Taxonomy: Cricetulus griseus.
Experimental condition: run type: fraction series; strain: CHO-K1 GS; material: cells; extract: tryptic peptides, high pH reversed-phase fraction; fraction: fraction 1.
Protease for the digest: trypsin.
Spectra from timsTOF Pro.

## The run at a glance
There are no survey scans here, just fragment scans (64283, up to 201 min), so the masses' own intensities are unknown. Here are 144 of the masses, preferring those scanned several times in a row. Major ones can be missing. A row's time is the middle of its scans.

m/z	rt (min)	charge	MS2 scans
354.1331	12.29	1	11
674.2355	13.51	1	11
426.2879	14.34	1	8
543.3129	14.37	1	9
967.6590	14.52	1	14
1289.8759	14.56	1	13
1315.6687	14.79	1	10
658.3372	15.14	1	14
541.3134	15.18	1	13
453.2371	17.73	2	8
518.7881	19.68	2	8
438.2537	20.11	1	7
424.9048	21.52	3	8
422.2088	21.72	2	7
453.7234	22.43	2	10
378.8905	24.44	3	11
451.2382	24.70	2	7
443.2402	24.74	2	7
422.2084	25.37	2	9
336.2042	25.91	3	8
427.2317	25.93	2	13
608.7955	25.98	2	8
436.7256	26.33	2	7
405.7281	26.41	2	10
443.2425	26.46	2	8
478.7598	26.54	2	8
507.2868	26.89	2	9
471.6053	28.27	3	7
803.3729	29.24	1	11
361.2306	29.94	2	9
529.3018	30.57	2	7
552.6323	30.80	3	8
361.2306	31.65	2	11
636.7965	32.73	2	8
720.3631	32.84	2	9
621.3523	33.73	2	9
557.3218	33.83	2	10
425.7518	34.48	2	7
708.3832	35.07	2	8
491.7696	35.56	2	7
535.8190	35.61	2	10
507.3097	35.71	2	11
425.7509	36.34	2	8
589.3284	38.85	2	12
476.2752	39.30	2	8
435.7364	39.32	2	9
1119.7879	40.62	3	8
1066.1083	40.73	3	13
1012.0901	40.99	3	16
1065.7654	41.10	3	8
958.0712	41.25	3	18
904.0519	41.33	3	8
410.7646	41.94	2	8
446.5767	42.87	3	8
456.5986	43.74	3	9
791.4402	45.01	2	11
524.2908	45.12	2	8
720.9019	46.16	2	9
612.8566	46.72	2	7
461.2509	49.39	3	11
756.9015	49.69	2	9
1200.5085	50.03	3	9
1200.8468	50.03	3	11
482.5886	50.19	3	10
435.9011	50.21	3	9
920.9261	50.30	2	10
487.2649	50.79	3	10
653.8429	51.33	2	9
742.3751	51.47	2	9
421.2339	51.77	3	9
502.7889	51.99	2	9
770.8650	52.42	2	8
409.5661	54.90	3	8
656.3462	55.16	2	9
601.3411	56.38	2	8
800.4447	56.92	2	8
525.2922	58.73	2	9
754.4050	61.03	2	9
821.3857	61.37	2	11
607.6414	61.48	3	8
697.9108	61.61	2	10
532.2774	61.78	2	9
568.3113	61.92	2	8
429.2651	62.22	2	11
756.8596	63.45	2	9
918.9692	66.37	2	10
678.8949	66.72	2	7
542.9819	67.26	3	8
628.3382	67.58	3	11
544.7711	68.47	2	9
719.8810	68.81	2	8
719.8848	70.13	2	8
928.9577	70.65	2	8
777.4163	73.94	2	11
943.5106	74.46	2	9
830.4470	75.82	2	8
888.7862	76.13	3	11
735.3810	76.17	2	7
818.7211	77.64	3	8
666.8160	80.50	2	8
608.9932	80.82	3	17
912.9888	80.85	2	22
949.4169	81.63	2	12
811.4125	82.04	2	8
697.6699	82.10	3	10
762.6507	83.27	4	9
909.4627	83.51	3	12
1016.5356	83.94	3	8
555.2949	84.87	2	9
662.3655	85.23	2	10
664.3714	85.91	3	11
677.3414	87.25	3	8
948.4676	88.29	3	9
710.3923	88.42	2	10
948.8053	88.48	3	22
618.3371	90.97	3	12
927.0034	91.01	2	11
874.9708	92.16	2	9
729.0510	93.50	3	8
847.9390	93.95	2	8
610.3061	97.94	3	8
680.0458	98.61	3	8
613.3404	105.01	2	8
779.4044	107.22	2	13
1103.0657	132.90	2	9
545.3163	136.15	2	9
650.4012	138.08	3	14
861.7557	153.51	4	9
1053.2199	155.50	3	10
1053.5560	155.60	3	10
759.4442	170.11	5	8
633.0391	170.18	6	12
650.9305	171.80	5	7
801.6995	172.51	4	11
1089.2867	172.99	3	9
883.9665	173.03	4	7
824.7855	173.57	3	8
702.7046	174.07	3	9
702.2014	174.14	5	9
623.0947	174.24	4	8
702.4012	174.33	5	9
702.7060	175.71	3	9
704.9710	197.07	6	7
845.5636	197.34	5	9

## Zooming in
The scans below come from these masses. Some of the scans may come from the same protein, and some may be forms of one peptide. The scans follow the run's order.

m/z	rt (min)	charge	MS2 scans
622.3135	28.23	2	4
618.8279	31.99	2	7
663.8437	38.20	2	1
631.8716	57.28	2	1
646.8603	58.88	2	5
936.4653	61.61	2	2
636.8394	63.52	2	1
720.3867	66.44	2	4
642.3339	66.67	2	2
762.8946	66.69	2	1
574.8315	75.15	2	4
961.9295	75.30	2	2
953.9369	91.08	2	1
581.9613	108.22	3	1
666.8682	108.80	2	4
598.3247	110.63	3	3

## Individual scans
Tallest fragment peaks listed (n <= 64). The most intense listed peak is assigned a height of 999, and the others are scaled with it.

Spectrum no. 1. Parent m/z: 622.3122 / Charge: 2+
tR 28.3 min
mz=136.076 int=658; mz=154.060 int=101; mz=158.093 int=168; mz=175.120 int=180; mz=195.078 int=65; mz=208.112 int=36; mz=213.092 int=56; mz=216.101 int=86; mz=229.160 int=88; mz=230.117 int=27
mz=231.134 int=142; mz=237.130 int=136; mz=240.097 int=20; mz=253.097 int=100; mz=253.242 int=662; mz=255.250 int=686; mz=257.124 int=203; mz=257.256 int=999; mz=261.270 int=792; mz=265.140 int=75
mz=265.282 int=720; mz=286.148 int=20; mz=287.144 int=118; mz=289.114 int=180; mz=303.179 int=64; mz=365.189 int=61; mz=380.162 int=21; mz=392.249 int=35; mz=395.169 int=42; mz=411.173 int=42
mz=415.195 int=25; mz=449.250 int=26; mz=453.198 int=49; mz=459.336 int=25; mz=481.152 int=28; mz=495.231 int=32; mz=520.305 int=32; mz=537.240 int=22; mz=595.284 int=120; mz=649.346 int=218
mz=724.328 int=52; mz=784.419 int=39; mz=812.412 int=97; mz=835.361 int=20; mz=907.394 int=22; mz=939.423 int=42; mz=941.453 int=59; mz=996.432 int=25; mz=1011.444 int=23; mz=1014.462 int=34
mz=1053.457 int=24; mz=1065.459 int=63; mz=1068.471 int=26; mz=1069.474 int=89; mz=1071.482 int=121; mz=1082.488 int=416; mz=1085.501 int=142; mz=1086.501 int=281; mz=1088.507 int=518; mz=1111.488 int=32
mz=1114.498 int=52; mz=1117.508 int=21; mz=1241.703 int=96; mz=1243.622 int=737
Plausible peptides:
1. [+304.2071]-SQEYEQR (confidence 0.99)
From: Cytoskeleton-associated protein 4 isoform X2 (Ckap4, A0A9J7F639)
Peak identities: imm(Y) (136.076); y1-NH3 (158.093); y1 (175.120); y2-NH3 (286.148); y2 (303.179); b1 (392.249); y3-NH3 (415.195); b2 (520.305); y4 (595.284); b3 (649.346); y5 (724.328); a4 (784.419); b4 (812.412); y6-NH3 (835.361); b5 (941.453); parent (1243.622)

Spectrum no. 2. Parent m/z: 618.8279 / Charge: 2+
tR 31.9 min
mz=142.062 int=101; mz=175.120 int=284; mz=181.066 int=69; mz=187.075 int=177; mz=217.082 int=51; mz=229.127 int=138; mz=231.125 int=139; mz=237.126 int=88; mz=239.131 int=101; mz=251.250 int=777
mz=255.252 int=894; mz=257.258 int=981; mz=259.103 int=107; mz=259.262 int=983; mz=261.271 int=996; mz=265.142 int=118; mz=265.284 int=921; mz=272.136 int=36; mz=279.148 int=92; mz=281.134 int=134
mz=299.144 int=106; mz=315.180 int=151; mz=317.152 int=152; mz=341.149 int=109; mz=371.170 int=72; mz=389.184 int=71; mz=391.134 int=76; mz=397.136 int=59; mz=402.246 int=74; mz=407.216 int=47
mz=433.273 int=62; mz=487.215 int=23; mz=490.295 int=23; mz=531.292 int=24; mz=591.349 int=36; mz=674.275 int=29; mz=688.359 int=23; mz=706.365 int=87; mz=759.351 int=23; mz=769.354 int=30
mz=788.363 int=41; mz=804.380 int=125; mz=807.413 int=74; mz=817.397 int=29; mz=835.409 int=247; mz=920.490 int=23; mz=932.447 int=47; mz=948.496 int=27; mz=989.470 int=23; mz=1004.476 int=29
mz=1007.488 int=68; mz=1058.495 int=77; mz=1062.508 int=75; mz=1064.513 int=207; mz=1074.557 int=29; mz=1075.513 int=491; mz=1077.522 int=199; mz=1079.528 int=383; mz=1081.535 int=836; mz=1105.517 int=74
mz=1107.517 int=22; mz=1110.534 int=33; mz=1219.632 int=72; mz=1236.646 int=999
Plausible peptides:
1. [+304.2071]-QGESEINR (confidence 0.90)
From: Cytoskeleton-associated protein 4 isoform X2 (Ckap4, A0A9J7F639)
Peak identities: y1 (175.120); y2-NH3 (272.136); y3 (402.246); b1 (433.273); b2 (490.295); y4 (531.292); a3 (591.349); b4-H2O (688.359); b4 (706.365); y7 (804.380); a5 (807.413); b5-H2O (817.397); b5 (835.409); b6 (948.496); parent (1236.646)

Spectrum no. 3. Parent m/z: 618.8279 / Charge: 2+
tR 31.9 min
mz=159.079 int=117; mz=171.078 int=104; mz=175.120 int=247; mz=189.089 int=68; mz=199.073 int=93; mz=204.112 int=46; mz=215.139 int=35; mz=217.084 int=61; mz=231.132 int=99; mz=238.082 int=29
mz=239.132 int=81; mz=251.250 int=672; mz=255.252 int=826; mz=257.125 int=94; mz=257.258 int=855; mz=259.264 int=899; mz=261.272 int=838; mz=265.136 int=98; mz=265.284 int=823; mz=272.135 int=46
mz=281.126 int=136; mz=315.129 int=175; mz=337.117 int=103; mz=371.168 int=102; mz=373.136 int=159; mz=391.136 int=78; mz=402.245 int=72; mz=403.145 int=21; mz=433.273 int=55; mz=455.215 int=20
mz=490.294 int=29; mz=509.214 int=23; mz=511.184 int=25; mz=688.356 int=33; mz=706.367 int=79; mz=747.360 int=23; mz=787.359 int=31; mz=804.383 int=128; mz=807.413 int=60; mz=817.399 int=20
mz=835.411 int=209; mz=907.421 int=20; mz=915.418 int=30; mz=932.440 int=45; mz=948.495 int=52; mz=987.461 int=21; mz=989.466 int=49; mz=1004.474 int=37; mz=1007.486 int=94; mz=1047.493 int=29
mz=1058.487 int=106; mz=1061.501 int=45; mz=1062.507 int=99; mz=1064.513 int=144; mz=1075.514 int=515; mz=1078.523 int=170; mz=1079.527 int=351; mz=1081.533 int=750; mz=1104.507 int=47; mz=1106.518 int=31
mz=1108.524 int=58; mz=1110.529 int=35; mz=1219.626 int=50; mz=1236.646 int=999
Same precursor as scan 2 and at about the same time. The peaks in common include that scan's b1, b2, b4, b5, b6, y1, y3 and y7.
Plausible peptides:
1. [+304.2071]-QGESEINR (confidence 0.90)
From: Cytoskeleton-associated protein 4 isoform X2 (Ckap4, A0A9J7F639)
Peak identities: y1 (175.120); y2-NH3 (272.135); y3 (402.245); b1 (433.273); b2 (490.294); b4-H2O (688.356); b4 (706.367); y6 (747.360); y7-NH3 (787.359); y7 (804.383); a5 (807.413); b5-H2O (817.399); b5 (835.411); b6 (948.495); parent (1236.646)

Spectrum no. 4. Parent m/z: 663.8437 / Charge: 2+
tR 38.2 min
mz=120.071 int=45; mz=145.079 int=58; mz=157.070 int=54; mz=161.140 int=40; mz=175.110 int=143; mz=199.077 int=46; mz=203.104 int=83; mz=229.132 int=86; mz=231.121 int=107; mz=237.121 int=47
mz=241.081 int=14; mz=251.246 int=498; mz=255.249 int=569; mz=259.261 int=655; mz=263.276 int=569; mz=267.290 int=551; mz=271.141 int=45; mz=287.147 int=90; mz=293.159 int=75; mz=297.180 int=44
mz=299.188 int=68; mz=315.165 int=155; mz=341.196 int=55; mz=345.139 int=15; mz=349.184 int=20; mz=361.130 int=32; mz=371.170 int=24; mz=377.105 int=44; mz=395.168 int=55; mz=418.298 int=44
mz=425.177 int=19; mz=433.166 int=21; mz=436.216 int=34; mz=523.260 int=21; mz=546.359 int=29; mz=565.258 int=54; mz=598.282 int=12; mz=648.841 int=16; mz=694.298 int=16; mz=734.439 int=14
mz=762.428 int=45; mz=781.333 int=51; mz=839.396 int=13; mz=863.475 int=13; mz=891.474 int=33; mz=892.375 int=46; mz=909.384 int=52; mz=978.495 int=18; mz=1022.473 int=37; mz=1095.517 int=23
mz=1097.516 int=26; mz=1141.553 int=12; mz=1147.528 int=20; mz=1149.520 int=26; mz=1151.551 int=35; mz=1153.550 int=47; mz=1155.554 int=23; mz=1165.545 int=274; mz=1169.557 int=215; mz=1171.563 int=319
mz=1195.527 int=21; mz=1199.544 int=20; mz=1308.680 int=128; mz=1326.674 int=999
Plausible peptides:
1. [+304.2071]-LQSEESSSR (confidence 0.85)
From: Cytoskeleton-associated protein 4 isoform X2 (Ckap4, A0A9J7F639)
Peak identities: y3 (349.184); b1 (418.298); y4 (436.216); b2 (546.359); y5 (565.258); y6 (694.298); a4 (734.439); b4 (762.428); y7 (781.333); a5 (863.475); b5 (891.474); y8-NH3 (892.375); y8 (909.384); b6 (978.495); parent (1326.674)

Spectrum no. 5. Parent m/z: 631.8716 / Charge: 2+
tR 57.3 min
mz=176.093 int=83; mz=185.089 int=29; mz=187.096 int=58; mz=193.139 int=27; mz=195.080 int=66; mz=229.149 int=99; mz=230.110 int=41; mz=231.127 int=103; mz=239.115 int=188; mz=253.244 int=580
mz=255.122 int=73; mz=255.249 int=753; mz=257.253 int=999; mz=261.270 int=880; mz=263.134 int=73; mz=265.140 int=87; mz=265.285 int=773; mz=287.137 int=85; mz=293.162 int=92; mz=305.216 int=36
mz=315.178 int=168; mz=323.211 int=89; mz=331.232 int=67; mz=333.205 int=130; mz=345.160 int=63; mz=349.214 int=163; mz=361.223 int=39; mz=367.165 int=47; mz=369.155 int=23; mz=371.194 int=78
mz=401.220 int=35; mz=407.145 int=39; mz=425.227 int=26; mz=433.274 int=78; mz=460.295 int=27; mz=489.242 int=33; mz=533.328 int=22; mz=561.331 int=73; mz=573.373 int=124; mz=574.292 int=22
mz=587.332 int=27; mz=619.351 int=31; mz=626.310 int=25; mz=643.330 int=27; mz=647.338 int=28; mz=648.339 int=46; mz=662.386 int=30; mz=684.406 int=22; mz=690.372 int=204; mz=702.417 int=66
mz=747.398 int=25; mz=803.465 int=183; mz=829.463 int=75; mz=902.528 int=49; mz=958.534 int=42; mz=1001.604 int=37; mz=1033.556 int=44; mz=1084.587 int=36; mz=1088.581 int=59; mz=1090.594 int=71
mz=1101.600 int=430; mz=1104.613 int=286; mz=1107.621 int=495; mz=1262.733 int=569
Plausible peptides:
1. [+304.2071]-QQEIVVSR (confidence 0.90)
From: Splicing factor 3B subunit 3 (Sf3b3, G3HAF4)
Peak identities: intact tag (305.216); y3 (361.223); b1 (433.274); y4 (460.295); a2 (533.328); b2 (561.331); y5 (573.373); a3 (662.386); y6-H2O (684.406); b3 (690.372); y6 (702.417); b4 (803.465); b5 (902.528); b6 (1001.604)

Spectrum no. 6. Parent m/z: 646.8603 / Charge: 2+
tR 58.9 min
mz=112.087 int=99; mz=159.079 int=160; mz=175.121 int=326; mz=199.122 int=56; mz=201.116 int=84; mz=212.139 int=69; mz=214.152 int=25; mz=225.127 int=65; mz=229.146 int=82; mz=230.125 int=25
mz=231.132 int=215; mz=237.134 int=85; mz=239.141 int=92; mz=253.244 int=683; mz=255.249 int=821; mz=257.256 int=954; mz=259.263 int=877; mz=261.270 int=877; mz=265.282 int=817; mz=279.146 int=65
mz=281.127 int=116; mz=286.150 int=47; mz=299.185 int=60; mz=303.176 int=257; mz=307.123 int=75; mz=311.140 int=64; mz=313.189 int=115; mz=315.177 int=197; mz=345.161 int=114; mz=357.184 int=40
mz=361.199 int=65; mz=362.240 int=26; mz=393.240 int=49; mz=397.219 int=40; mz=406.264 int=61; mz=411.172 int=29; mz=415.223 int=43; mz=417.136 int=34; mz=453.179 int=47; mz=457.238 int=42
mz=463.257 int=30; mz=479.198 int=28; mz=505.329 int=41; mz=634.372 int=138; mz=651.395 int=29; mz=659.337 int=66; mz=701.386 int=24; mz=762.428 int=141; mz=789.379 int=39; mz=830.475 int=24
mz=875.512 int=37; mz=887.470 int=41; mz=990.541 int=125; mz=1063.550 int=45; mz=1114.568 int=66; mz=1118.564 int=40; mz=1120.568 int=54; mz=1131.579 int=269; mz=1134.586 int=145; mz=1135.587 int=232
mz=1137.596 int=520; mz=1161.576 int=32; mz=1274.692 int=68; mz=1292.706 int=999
Plausible peptides:
1. [+304.2071]-TVEQLDQR (confidence 0.90)
From: Probable ATP-dependent RNA helicase DDX49 (Ddx49, G3H484)
Peak identities: imm(R-NH3) (112.087); y1 (175.121); y2-NH3 (286.150); y2 (303.176); b1 (406.264); b2 (505.329); b3 (634.372); y5 (659.337); b4 (762.428); b5 (875.512); y7 (887.470); b6 (990.541); parent (1292.706)

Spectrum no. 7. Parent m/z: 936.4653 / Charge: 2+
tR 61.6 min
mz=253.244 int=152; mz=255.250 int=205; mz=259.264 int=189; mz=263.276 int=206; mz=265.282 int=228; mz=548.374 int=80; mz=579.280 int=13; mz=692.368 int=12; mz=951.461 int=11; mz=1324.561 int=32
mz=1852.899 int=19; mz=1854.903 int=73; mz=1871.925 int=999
Plausible peptides:
1. [+304.2071]-C[+57.0215]NINC[+57.0215]DQDPK[+304.2071] (confidence 0.90)
From: Alpha-galactosidase (Naga, G3I0F7)
Peak identities: y2 (548.374); b2 (579.280); b3 (692.368); b8 (1324.561); parent (1871.925)

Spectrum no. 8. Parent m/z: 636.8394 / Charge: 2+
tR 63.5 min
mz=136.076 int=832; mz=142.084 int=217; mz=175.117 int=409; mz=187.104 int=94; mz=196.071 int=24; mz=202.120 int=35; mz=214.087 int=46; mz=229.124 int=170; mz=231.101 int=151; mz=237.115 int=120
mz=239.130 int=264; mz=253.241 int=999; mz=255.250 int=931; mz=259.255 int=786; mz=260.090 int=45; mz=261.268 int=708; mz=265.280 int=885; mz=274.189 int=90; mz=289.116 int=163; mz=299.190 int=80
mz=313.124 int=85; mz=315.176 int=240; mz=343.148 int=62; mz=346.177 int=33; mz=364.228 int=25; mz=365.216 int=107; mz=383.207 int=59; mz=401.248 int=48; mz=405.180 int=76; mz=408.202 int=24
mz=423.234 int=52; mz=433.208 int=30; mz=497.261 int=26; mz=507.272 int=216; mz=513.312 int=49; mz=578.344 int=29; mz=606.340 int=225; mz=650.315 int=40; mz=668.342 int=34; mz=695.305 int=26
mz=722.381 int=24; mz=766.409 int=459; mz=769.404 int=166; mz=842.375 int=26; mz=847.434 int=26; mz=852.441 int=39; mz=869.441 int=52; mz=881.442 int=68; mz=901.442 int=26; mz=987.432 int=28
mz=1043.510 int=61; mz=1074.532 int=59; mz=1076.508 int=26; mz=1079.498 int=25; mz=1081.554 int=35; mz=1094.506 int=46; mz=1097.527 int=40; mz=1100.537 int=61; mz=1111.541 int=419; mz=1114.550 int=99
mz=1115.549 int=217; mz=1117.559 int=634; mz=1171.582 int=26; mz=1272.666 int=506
Plausible peptides:
1. [+304.2071]-SDVYTEVR (confidence 0.99)
From: Cytoskeleton-associated protein 4 isoform X2 (Ckap4, A0A9J7F639)
Peak identities: imm(Y) (136.076); y1 (175.117); y2 (274.189); b2 (507.272); a3 (578.344); b3 (606.340); y5-NH3 (650.315); y6 (766.409); b4 (769.404); b5-H2O (852.441); y7 (881.442); parent (1272.666)

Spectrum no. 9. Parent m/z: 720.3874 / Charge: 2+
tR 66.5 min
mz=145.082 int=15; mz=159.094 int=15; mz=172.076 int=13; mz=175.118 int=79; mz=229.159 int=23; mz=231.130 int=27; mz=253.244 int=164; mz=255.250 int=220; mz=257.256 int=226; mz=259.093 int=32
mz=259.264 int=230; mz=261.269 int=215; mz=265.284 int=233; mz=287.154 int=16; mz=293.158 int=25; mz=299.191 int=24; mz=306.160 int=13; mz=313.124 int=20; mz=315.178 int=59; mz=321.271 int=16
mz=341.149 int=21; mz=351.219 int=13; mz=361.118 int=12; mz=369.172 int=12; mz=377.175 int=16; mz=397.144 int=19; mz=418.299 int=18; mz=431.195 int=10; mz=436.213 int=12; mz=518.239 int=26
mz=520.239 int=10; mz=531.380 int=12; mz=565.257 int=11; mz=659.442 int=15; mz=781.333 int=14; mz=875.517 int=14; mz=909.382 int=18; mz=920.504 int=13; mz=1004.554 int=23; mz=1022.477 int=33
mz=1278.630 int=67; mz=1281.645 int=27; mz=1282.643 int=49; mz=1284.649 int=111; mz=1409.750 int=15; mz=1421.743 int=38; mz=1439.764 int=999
Relative to scan 4, the neutral mass is about 113.09 Da heavier. The peaks in common include scan 4's b1, y4, y5, y7 and y8. Shifted by that mass: that scan's b2 to 659.442 (b3 here), b4 to 875.517 (b5 here), b5 to 1004.554 (b6 here).
Plausible peptides:
1. [+304.2071]-LLQSEESSSR (confidence 0.90)
From: Cytoskeleton-associated protein 4 isoform X2 (Ckap4, A0A9J7F639)
Peak identities: y1 (175.118); b1 (418.299); y4 (436.213); b2 (531.380); y5 (565.257); b3 (659.442); y7 (781.333); b5 (875.517); y8 (909.382); b6 (1004.554); y9 (1022.477); parent (1439.764)

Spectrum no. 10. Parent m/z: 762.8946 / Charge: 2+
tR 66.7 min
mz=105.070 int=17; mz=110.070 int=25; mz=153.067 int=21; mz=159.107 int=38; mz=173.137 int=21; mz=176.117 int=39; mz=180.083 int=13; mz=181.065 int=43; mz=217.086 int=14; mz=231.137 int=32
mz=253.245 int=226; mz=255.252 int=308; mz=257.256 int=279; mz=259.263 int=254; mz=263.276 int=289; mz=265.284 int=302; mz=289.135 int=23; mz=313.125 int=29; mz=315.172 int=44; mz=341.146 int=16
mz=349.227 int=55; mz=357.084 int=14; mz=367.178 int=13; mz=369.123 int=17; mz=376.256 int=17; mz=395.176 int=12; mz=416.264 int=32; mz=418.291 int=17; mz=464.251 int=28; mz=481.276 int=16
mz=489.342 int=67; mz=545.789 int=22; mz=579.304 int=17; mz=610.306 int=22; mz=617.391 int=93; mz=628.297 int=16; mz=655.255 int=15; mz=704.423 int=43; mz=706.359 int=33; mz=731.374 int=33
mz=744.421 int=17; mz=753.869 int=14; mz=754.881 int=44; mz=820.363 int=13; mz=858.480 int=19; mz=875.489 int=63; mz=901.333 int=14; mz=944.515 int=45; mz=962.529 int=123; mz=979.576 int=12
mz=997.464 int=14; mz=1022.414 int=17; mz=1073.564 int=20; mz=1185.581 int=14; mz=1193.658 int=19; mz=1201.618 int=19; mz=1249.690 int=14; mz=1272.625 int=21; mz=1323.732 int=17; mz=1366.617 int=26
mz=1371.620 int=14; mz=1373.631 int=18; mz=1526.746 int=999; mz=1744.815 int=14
Plausible peptides: no confident match

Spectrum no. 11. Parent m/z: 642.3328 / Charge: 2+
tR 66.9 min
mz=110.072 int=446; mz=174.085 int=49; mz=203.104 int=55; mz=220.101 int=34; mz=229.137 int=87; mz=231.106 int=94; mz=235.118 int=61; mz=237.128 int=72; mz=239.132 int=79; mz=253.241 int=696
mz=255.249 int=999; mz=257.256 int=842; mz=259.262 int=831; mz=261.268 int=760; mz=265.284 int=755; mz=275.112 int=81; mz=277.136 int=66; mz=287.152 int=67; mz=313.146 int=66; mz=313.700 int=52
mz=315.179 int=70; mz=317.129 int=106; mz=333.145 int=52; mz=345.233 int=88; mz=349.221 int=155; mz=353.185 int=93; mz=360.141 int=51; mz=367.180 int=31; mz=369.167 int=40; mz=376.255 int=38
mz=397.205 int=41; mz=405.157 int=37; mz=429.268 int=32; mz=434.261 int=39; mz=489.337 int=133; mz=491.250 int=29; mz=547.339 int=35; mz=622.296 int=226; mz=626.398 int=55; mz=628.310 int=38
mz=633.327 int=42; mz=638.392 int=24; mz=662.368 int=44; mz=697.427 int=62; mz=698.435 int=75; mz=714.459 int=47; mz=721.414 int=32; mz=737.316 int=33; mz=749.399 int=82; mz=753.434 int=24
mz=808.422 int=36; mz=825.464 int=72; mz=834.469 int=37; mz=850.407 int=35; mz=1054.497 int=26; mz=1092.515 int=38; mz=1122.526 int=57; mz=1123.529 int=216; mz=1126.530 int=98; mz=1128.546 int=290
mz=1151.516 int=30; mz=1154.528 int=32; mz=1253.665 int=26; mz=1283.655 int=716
Plausible peptides:
1. [+304.2071]-EIDSIC[+57.0215]SR (confidence 0.40)
From: Katanin p60 ATPase-containing subunit A1 (KATNA1, A0A061IFF3), if the peptide is right
Peak identities: y6++ (369.167); y3-NH3 (405.157); b1 (434.261); b2 (547.339); y5 (622.296); parent-H2O++ (633.327); b3 (662.368); y6 (737.316); b4 (749.399); y7 (850.407); parent (1283.655)

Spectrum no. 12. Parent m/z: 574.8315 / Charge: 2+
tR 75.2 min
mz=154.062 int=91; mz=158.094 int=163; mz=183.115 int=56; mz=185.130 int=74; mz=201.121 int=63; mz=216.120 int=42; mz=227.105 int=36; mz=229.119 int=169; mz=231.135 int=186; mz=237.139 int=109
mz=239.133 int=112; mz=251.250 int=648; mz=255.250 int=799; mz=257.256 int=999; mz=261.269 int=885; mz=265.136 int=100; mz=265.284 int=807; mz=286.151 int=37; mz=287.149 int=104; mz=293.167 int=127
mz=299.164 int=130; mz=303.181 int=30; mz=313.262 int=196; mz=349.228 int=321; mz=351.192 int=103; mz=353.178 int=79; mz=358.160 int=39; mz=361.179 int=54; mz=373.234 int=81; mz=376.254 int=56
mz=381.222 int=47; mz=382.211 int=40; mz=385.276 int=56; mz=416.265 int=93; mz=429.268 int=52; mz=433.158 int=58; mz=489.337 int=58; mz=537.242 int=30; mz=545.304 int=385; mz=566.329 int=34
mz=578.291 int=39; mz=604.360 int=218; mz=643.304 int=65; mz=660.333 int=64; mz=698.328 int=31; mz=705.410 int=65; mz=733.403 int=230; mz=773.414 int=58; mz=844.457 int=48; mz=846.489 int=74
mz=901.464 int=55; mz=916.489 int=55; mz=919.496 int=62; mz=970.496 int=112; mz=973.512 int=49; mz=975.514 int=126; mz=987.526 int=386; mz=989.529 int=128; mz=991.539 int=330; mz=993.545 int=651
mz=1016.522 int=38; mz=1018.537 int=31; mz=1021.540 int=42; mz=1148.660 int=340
Plausible peptides:
1. [+304.2071]-ALDELQR (confidence 0.90)
From: Cytoskeleton-associated protein 4 isoform X2 (Ckap4, A0A9J7F639)
Peak identities: y1-NH3 (158.094); y2-NH3 (286.151); y2 (303.181); b1 (376.254); y3 (416.265); b2 (489.337); y4 (545.304); parent-NH3++ (566.329); b3 (604.360); y5-NH3 (643.304); y5 (660.333); a4 (705.410); b4 (733.403); y6 (773.414); b5 (846.489); parent (1148.660)

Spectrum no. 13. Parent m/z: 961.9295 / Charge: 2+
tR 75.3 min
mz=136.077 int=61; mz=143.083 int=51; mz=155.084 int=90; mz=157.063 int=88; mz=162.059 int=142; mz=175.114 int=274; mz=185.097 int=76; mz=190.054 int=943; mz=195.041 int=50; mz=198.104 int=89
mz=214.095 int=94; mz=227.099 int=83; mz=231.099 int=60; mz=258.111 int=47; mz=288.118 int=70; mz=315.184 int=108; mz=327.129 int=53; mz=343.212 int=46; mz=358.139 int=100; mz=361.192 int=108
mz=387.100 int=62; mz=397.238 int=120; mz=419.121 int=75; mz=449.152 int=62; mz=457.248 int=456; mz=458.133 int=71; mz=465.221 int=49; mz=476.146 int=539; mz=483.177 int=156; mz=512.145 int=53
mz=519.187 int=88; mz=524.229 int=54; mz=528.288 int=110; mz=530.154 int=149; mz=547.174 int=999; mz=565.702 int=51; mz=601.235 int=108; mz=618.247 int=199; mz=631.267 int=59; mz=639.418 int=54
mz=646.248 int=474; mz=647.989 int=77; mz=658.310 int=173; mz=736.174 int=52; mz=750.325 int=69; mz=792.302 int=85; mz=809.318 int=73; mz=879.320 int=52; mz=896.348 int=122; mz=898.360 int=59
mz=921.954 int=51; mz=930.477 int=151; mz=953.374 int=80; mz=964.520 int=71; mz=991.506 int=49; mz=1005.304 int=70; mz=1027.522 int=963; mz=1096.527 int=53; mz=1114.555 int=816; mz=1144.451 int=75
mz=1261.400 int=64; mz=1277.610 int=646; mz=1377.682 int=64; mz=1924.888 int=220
Plausible peptides:
1. [+42.0106]-M[+15.9949]DNGAVYSPTTEAAPGAGR (confidence 0.99)
From: CKLF-like MARVEL transmembrane domain containing 6 (Cmtm6, A0A8C2MEY9)
Peak identities: imm(Y) (136.077); internal AA (143.083); a1 (162.059); b1 (190.054); internal TE (231.099); internal DNGA (358.139); b3 (419.121); y5 (457.248); b4-H2O (458.133); b4 (476.146); a5 (519.187); y6 (528.288); b5-NH3 (530.154); b5 (547.174); b6 (646.248); b7-NH3 (792.302); b7 (809.318); b8-NH3 (879.320); b8 (896.348); y10 (930.477); y11 (1027.522); y12-H2O (1096.527); y12 (1114.555); y13 (1277.610)

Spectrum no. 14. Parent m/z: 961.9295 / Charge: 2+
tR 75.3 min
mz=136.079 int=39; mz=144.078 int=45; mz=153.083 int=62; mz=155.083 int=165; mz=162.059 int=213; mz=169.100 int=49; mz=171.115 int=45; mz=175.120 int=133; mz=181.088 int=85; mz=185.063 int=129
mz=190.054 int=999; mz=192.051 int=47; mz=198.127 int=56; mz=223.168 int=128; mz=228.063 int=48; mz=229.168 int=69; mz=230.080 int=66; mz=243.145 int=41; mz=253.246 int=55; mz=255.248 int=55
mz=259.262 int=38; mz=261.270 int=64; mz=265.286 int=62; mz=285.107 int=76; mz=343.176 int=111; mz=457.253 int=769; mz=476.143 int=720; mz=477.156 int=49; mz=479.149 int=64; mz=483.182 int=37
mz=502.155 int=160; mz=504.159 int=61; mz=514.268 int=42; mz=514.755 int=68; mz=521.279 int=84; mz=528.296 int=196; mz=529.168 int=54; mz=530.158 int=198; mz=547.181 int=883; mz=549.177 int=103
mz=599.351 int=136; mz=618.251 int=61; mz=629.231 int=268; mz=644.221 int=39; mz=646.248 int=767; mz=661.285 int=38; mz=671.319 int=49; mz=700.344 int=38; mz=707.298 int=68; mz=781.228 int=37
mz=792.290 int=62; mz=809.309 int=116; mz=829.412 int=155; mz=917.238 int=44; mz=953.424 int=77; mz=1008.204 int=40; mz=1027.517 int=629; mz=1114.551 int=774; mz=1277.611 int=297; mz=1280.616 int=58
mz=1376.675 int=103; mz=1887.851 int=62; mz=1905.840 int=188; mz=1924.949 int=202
Same precursor as scan 13 and at about the same time. Recurring here: that scan's b5, b6, b7, y5, y6, y11, y12 and y13.
Plausible peptides:
1. [+42.0106]-M[+15.9949]DNGAVYSPTTEAAPGAGR (confidence 0.99)
From: CKLF-like MARVEL transmembrane domain containing 6 (Cmtm6, A0A8C2MEY9)
Peak identities: internal PG (155.083); a1 (162.059); y1 (175.120); b1 (190.054); y4-NH3 (343.176); y5 (457.253); b4 (476.143); b5-CH4SO (483.182); y11++ (514.268); y6 (528.296); b5-H2O (529.168); b5-NH3 (530.158); b5 (547.181); a6 (618.251); b6-NH3 (629.231); b6 (646.248); b7-NH3 (792.290); b7 (809.309); y9 (829.412); parent-NH3++ (953.424); y11 (1027.517); y12 (1114.551); y13 (1277.611); y14 (1376.675)

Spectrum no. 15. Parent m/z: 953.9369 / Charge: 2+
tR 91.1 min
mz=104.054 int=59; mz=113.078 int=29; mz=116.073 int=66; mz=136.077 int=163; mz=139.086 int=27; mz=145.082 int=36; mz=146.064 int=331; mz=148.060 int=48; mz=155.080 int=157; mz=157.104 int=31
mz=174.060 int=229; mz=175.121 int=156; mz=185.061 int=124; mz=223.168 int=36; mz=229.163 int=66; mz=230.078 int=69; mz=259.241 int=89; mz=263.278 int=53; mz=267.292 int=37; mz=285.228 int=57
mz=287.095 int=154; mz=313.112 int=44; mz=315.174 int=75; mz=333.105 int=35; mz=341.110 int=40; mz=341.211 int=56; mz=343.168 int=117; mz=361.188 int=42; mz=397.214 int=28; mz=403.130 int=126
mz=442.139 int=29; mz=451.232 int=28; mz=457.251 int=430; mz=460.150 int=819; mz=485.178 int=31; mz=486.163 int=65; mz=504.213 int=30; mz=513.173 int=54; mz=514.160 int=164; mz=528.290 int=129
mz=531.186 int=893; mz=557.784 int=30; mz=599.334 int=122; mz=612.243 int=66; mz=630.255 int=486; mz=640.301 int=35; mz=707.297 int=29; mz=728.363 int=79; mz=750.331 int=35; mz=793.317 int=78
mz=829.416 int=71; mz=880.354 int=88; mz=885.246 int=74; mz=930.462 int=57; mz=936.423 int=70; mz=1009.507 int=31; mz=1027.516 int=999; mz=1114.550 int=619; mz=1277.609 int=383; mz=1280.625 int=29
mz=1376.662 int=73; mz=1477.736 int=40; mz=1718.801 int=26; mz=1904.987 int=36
Relative to scan 13, the neutral mass is about 15.99 Da lighter. Shared peaks include that scan's y5, y6, y10, y11, y12 and y13. Moved by the same mass: scan 13's b3 to 403.130, b4 to 460.150, b5 to 531.186, b6 to 630.255, b7 to 793.317.
Plausible peptides:
1. [+42.0106]-MDNGAVYSPTTEAAPGAGR (confidence 0.99)
From: CKLF-like MARVEL transmembrane domain containing 6 (Cmtm6, A0A8C2MEY9)
Peak identities: imm(M) (104.054); imm(Y) (136.077); a1 (146.064); internal PG (155.080); b1 (174.060); y1 (175.121); internal DN (230.078); y4-NH3 (343.168); b3 (403.130); b4-H2O (442.139); y5 (457.251); b4 (460.150); b5-H2O (513.173); b5-NH3 (514.160); y6 (528.290); b5 (531.186); y12++ (557.784); y7 (599.334); b6-H2O (612.243); b6 (630.255); y8 (728.363); b7 (793.317); y9 (829.416); b8 (880.354); y10 (930.462); y11-H2O (1009.507); y11 (1027.516); y12 (1114.550); y13 (1277.609); y14 (1376.662)

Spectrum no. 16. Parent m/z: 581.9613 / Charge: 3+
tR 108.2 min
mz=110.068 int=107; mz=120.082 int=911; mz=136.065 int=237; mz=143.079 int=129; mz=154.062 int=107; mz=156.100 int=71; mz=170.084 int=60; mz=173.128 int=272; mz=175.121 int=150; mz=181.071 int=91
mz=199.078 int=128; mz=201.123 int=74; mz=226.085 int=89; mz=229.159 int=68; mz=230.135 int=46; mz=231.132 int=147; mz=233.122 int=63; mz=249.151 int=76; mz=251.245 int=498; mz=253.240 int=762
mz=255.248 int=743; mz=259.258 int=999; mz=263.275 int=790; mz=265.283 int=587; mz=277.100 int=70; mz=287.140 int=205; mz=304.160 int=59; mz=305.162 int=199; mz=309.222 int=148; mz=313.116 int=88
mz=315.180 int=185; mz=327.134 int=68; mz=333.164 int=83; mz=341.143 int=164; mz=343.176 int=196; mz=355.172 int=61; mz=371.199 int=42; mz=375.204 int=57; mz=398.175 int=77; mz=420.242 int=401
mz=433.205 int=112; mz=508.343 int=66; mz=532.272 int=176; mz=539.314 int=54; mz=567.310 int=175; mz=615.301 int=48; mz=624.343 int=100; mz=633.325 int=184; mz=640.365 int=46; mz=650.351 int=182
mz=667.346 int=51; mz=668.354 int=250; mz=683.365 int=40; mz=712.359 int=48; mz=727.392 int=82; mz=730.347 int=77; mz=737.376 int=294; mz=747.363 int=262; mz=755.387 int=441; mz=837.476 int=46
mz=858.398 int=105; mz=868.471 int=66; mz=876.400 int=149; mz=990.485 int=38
Plausible peptides:
1. [+304.2071]-DFTSLENTVEER (confidence 0.99)
From: Cytoskeleton-associated protein 4 isoform X2 (Ckap4, A0A9J7F639)
Peak identities: imm(F) (120.082); y1 (175.121); y2-NH3 (287.140); y2 (304.160); b1 (420.242); y3 (433.205); y4 (532.272); a2 (539.314); b2 (567.310); y5-H2O (615.301); y5 (633.325); a3 (640.365); b3-H2O (650.351); b3 (668.354); a4 (727.392); y6-NH3 (730.347); b4-H2O (737.376); y6 (747.363); b4 (755.387); y7-H2O (858.398); b5 (868.471); y7 (876.400)

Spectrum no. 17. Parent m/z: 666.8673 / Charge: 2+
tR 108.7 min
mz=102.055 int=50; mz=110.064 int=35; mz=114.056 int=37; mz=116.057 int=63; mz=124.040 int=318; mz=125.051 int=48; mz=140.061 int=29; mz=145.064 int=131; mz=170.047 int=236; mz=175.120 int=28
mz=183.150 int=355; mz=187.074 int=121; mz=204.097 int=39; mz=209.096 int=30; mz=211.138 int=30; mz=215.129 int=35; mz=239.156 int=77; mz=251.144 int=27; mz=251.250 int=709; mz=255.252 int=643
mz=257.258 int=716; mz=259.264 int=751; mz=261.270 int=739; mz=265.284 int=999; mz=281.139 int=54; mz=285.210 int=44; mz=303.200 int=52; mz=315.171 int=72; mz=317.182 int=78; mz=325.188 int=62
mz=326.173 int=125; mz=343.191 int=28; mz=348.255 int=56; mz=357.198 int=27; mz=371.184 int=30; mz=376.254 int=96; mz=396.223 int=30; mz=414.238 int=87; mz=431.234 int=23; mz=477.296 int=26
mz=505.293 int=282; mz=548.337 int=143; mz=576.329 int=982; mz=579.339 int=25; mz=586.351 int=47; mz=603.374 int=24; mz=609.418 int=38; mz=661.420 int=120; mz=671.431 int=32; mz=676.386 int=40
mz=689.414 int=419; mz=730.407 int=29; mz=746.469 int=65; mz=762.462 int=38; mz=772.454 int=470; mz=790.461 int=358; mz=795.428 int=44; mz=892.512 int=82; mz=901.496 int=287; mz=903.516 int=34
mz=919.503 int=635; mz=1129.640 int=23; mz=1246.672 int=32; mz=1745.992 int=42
Plausible peptides:
1. [+304.2071]-AEALTEPLNA (confidence 0.99)
From: CKLF-like MARVEL transmembrane domain containing 6 (Cmtm6, A0A8C2MEY9)
Peak identities: imm(E) (102.055); y2 (204.097); y3 (317.182); internal PLN (325.188); a1 (348.255); b1 (376.254); y4-H2O (396.223); y4 (414.238); a2 (477.296); b2 (505.293); a3 (548.337); b3 (576.329); a4 (661.420); b4 (689.414); a5 (762.462); b5-H2O (772.454); b5 (790.461); b6-H2O (901.496); b6 (919.503); b8 (1129.640)

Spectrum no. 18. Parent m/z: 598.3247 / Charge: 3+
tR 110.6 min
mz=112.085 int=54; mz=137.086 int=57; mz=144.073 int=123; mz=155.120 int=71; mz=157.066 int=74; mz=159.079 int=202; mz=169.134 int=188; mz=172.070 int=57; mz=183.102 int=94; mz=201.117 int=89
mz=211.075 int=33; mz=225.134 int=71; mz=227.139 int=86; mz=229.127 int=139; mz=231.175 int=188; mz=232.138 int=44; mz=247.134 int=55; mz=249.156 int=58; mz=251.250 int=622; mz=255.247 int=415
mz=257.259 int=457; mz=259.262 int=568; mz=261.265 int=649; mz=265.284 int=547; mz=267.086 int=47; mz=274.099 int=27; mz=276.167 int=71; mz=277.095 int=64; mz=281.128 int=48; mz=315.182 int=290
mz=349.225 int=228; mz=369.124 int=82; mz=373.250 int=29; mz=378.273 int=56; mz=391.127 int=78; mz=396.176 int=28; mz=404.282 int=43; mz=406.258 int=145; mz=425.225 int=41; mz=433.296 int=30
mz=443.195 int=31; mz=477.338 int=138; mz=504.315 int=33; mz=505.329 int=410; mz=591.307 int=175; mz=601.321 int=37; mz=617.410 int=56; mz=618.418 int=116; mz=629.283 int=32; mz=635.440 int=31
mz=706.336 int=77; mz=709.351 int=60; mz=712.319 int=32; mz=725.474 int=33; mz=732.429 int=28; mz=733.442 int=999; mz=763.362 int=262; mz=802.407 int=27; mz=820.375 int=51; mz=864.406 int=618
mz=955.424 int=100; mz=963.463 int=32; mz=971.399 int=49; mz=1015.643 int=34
Plausible peptides:
1. [+304.2071]-TVLDPVTGDLSDTR (confidence 0.99)
From: Splicing factor 3B subunit 3 (Sf3b3, G3HAF4)
Peak identities: y2 (276.167); a1 (378.273); b1 (406.258); a2 (477.338); b2 (505.329); y5 (591.307); b3 (618.418); y6 (706.336); b4 (733.442); y7 (763.362); y8 (864.406); y9 (963.463)

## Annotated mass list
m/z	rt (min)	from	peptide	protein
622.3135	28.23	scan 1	[+304.2071]-SQEYEQR	Ckap4
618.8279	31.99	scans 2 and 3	[+304.2071]-QGESEINR	Ckap4
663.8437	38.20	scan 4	[+304.2071]-LQSEESSSR	Ckap4
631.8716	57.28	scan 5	[+304.2071]-QQEIVVSR	Sf3b3
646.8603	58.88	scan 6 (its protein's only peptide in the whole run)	[+304.2071]-TVEQLDQR	Ddx49 (rests on one peptide)
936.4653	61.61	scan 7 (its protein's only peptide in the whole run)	[+304.2071]-C[+57.0215]NINC[+57.0215]DQDPK[+304.2071]	Naga (rests on one peptide)
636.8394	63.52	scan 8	[+304.2071]-SDVYTEVR	Ckap4
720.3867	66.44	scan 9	[+304.2071]-LLQSEESSSR	Ckap4
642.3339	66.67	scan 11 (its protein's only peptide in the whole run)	[+304.2071]-EIDSIC[+57.0215]SR (only a guess)	KATNA1, if the peptide is right (rests on one peptide)
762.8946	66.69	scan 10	unlabelled	-
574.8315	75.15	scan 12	[+304.2071]-ALDELQR	Ckap4
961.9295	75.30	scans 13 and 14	[+42.0106]-M[+15.9949]DNGAVYSPTTEAAPGAGR	Cmtm6
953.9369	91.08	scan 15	[+42.0106]-MDNGAVYSPTTEAAPGAGR	Cmtm6
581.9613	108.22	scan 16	[+304.2071]-DFTSLENTVEER	Ckap4
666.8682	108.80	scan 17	[+304.2071]-AEALTEPLNA	Cmtm6
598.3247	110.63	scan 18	[+304.2071]-TVLDPVTGDLSDTR	Sf3b3

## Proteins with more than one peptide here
- Scans 1, 2, 3, 4, 8, 9, 12 and 16: 7 peptides of Cytoskeleton-associated protein 4 isoform X2 (Ckap4, A0A9J7F639). These scans cover residues 171-178, 208-219, 299-306, 336-345, 378-384 and 421-427 of its 573 residues.
- Scans 5 and 18: 2 peptides of Splicing factor 3B subunit 3 (Sf3b3, G3HAF4). These scans cover residues 27-34 and 677-690 of its 1217 residues.
- Scans 13, 14, 15 and 17: 2 peptides of CKLF-like MARVEL transmembrane domain containing 6 (Cmtm6, A0A8C2MEY9). These scans cover residues 1-19 and 174-183 of its 183 residues.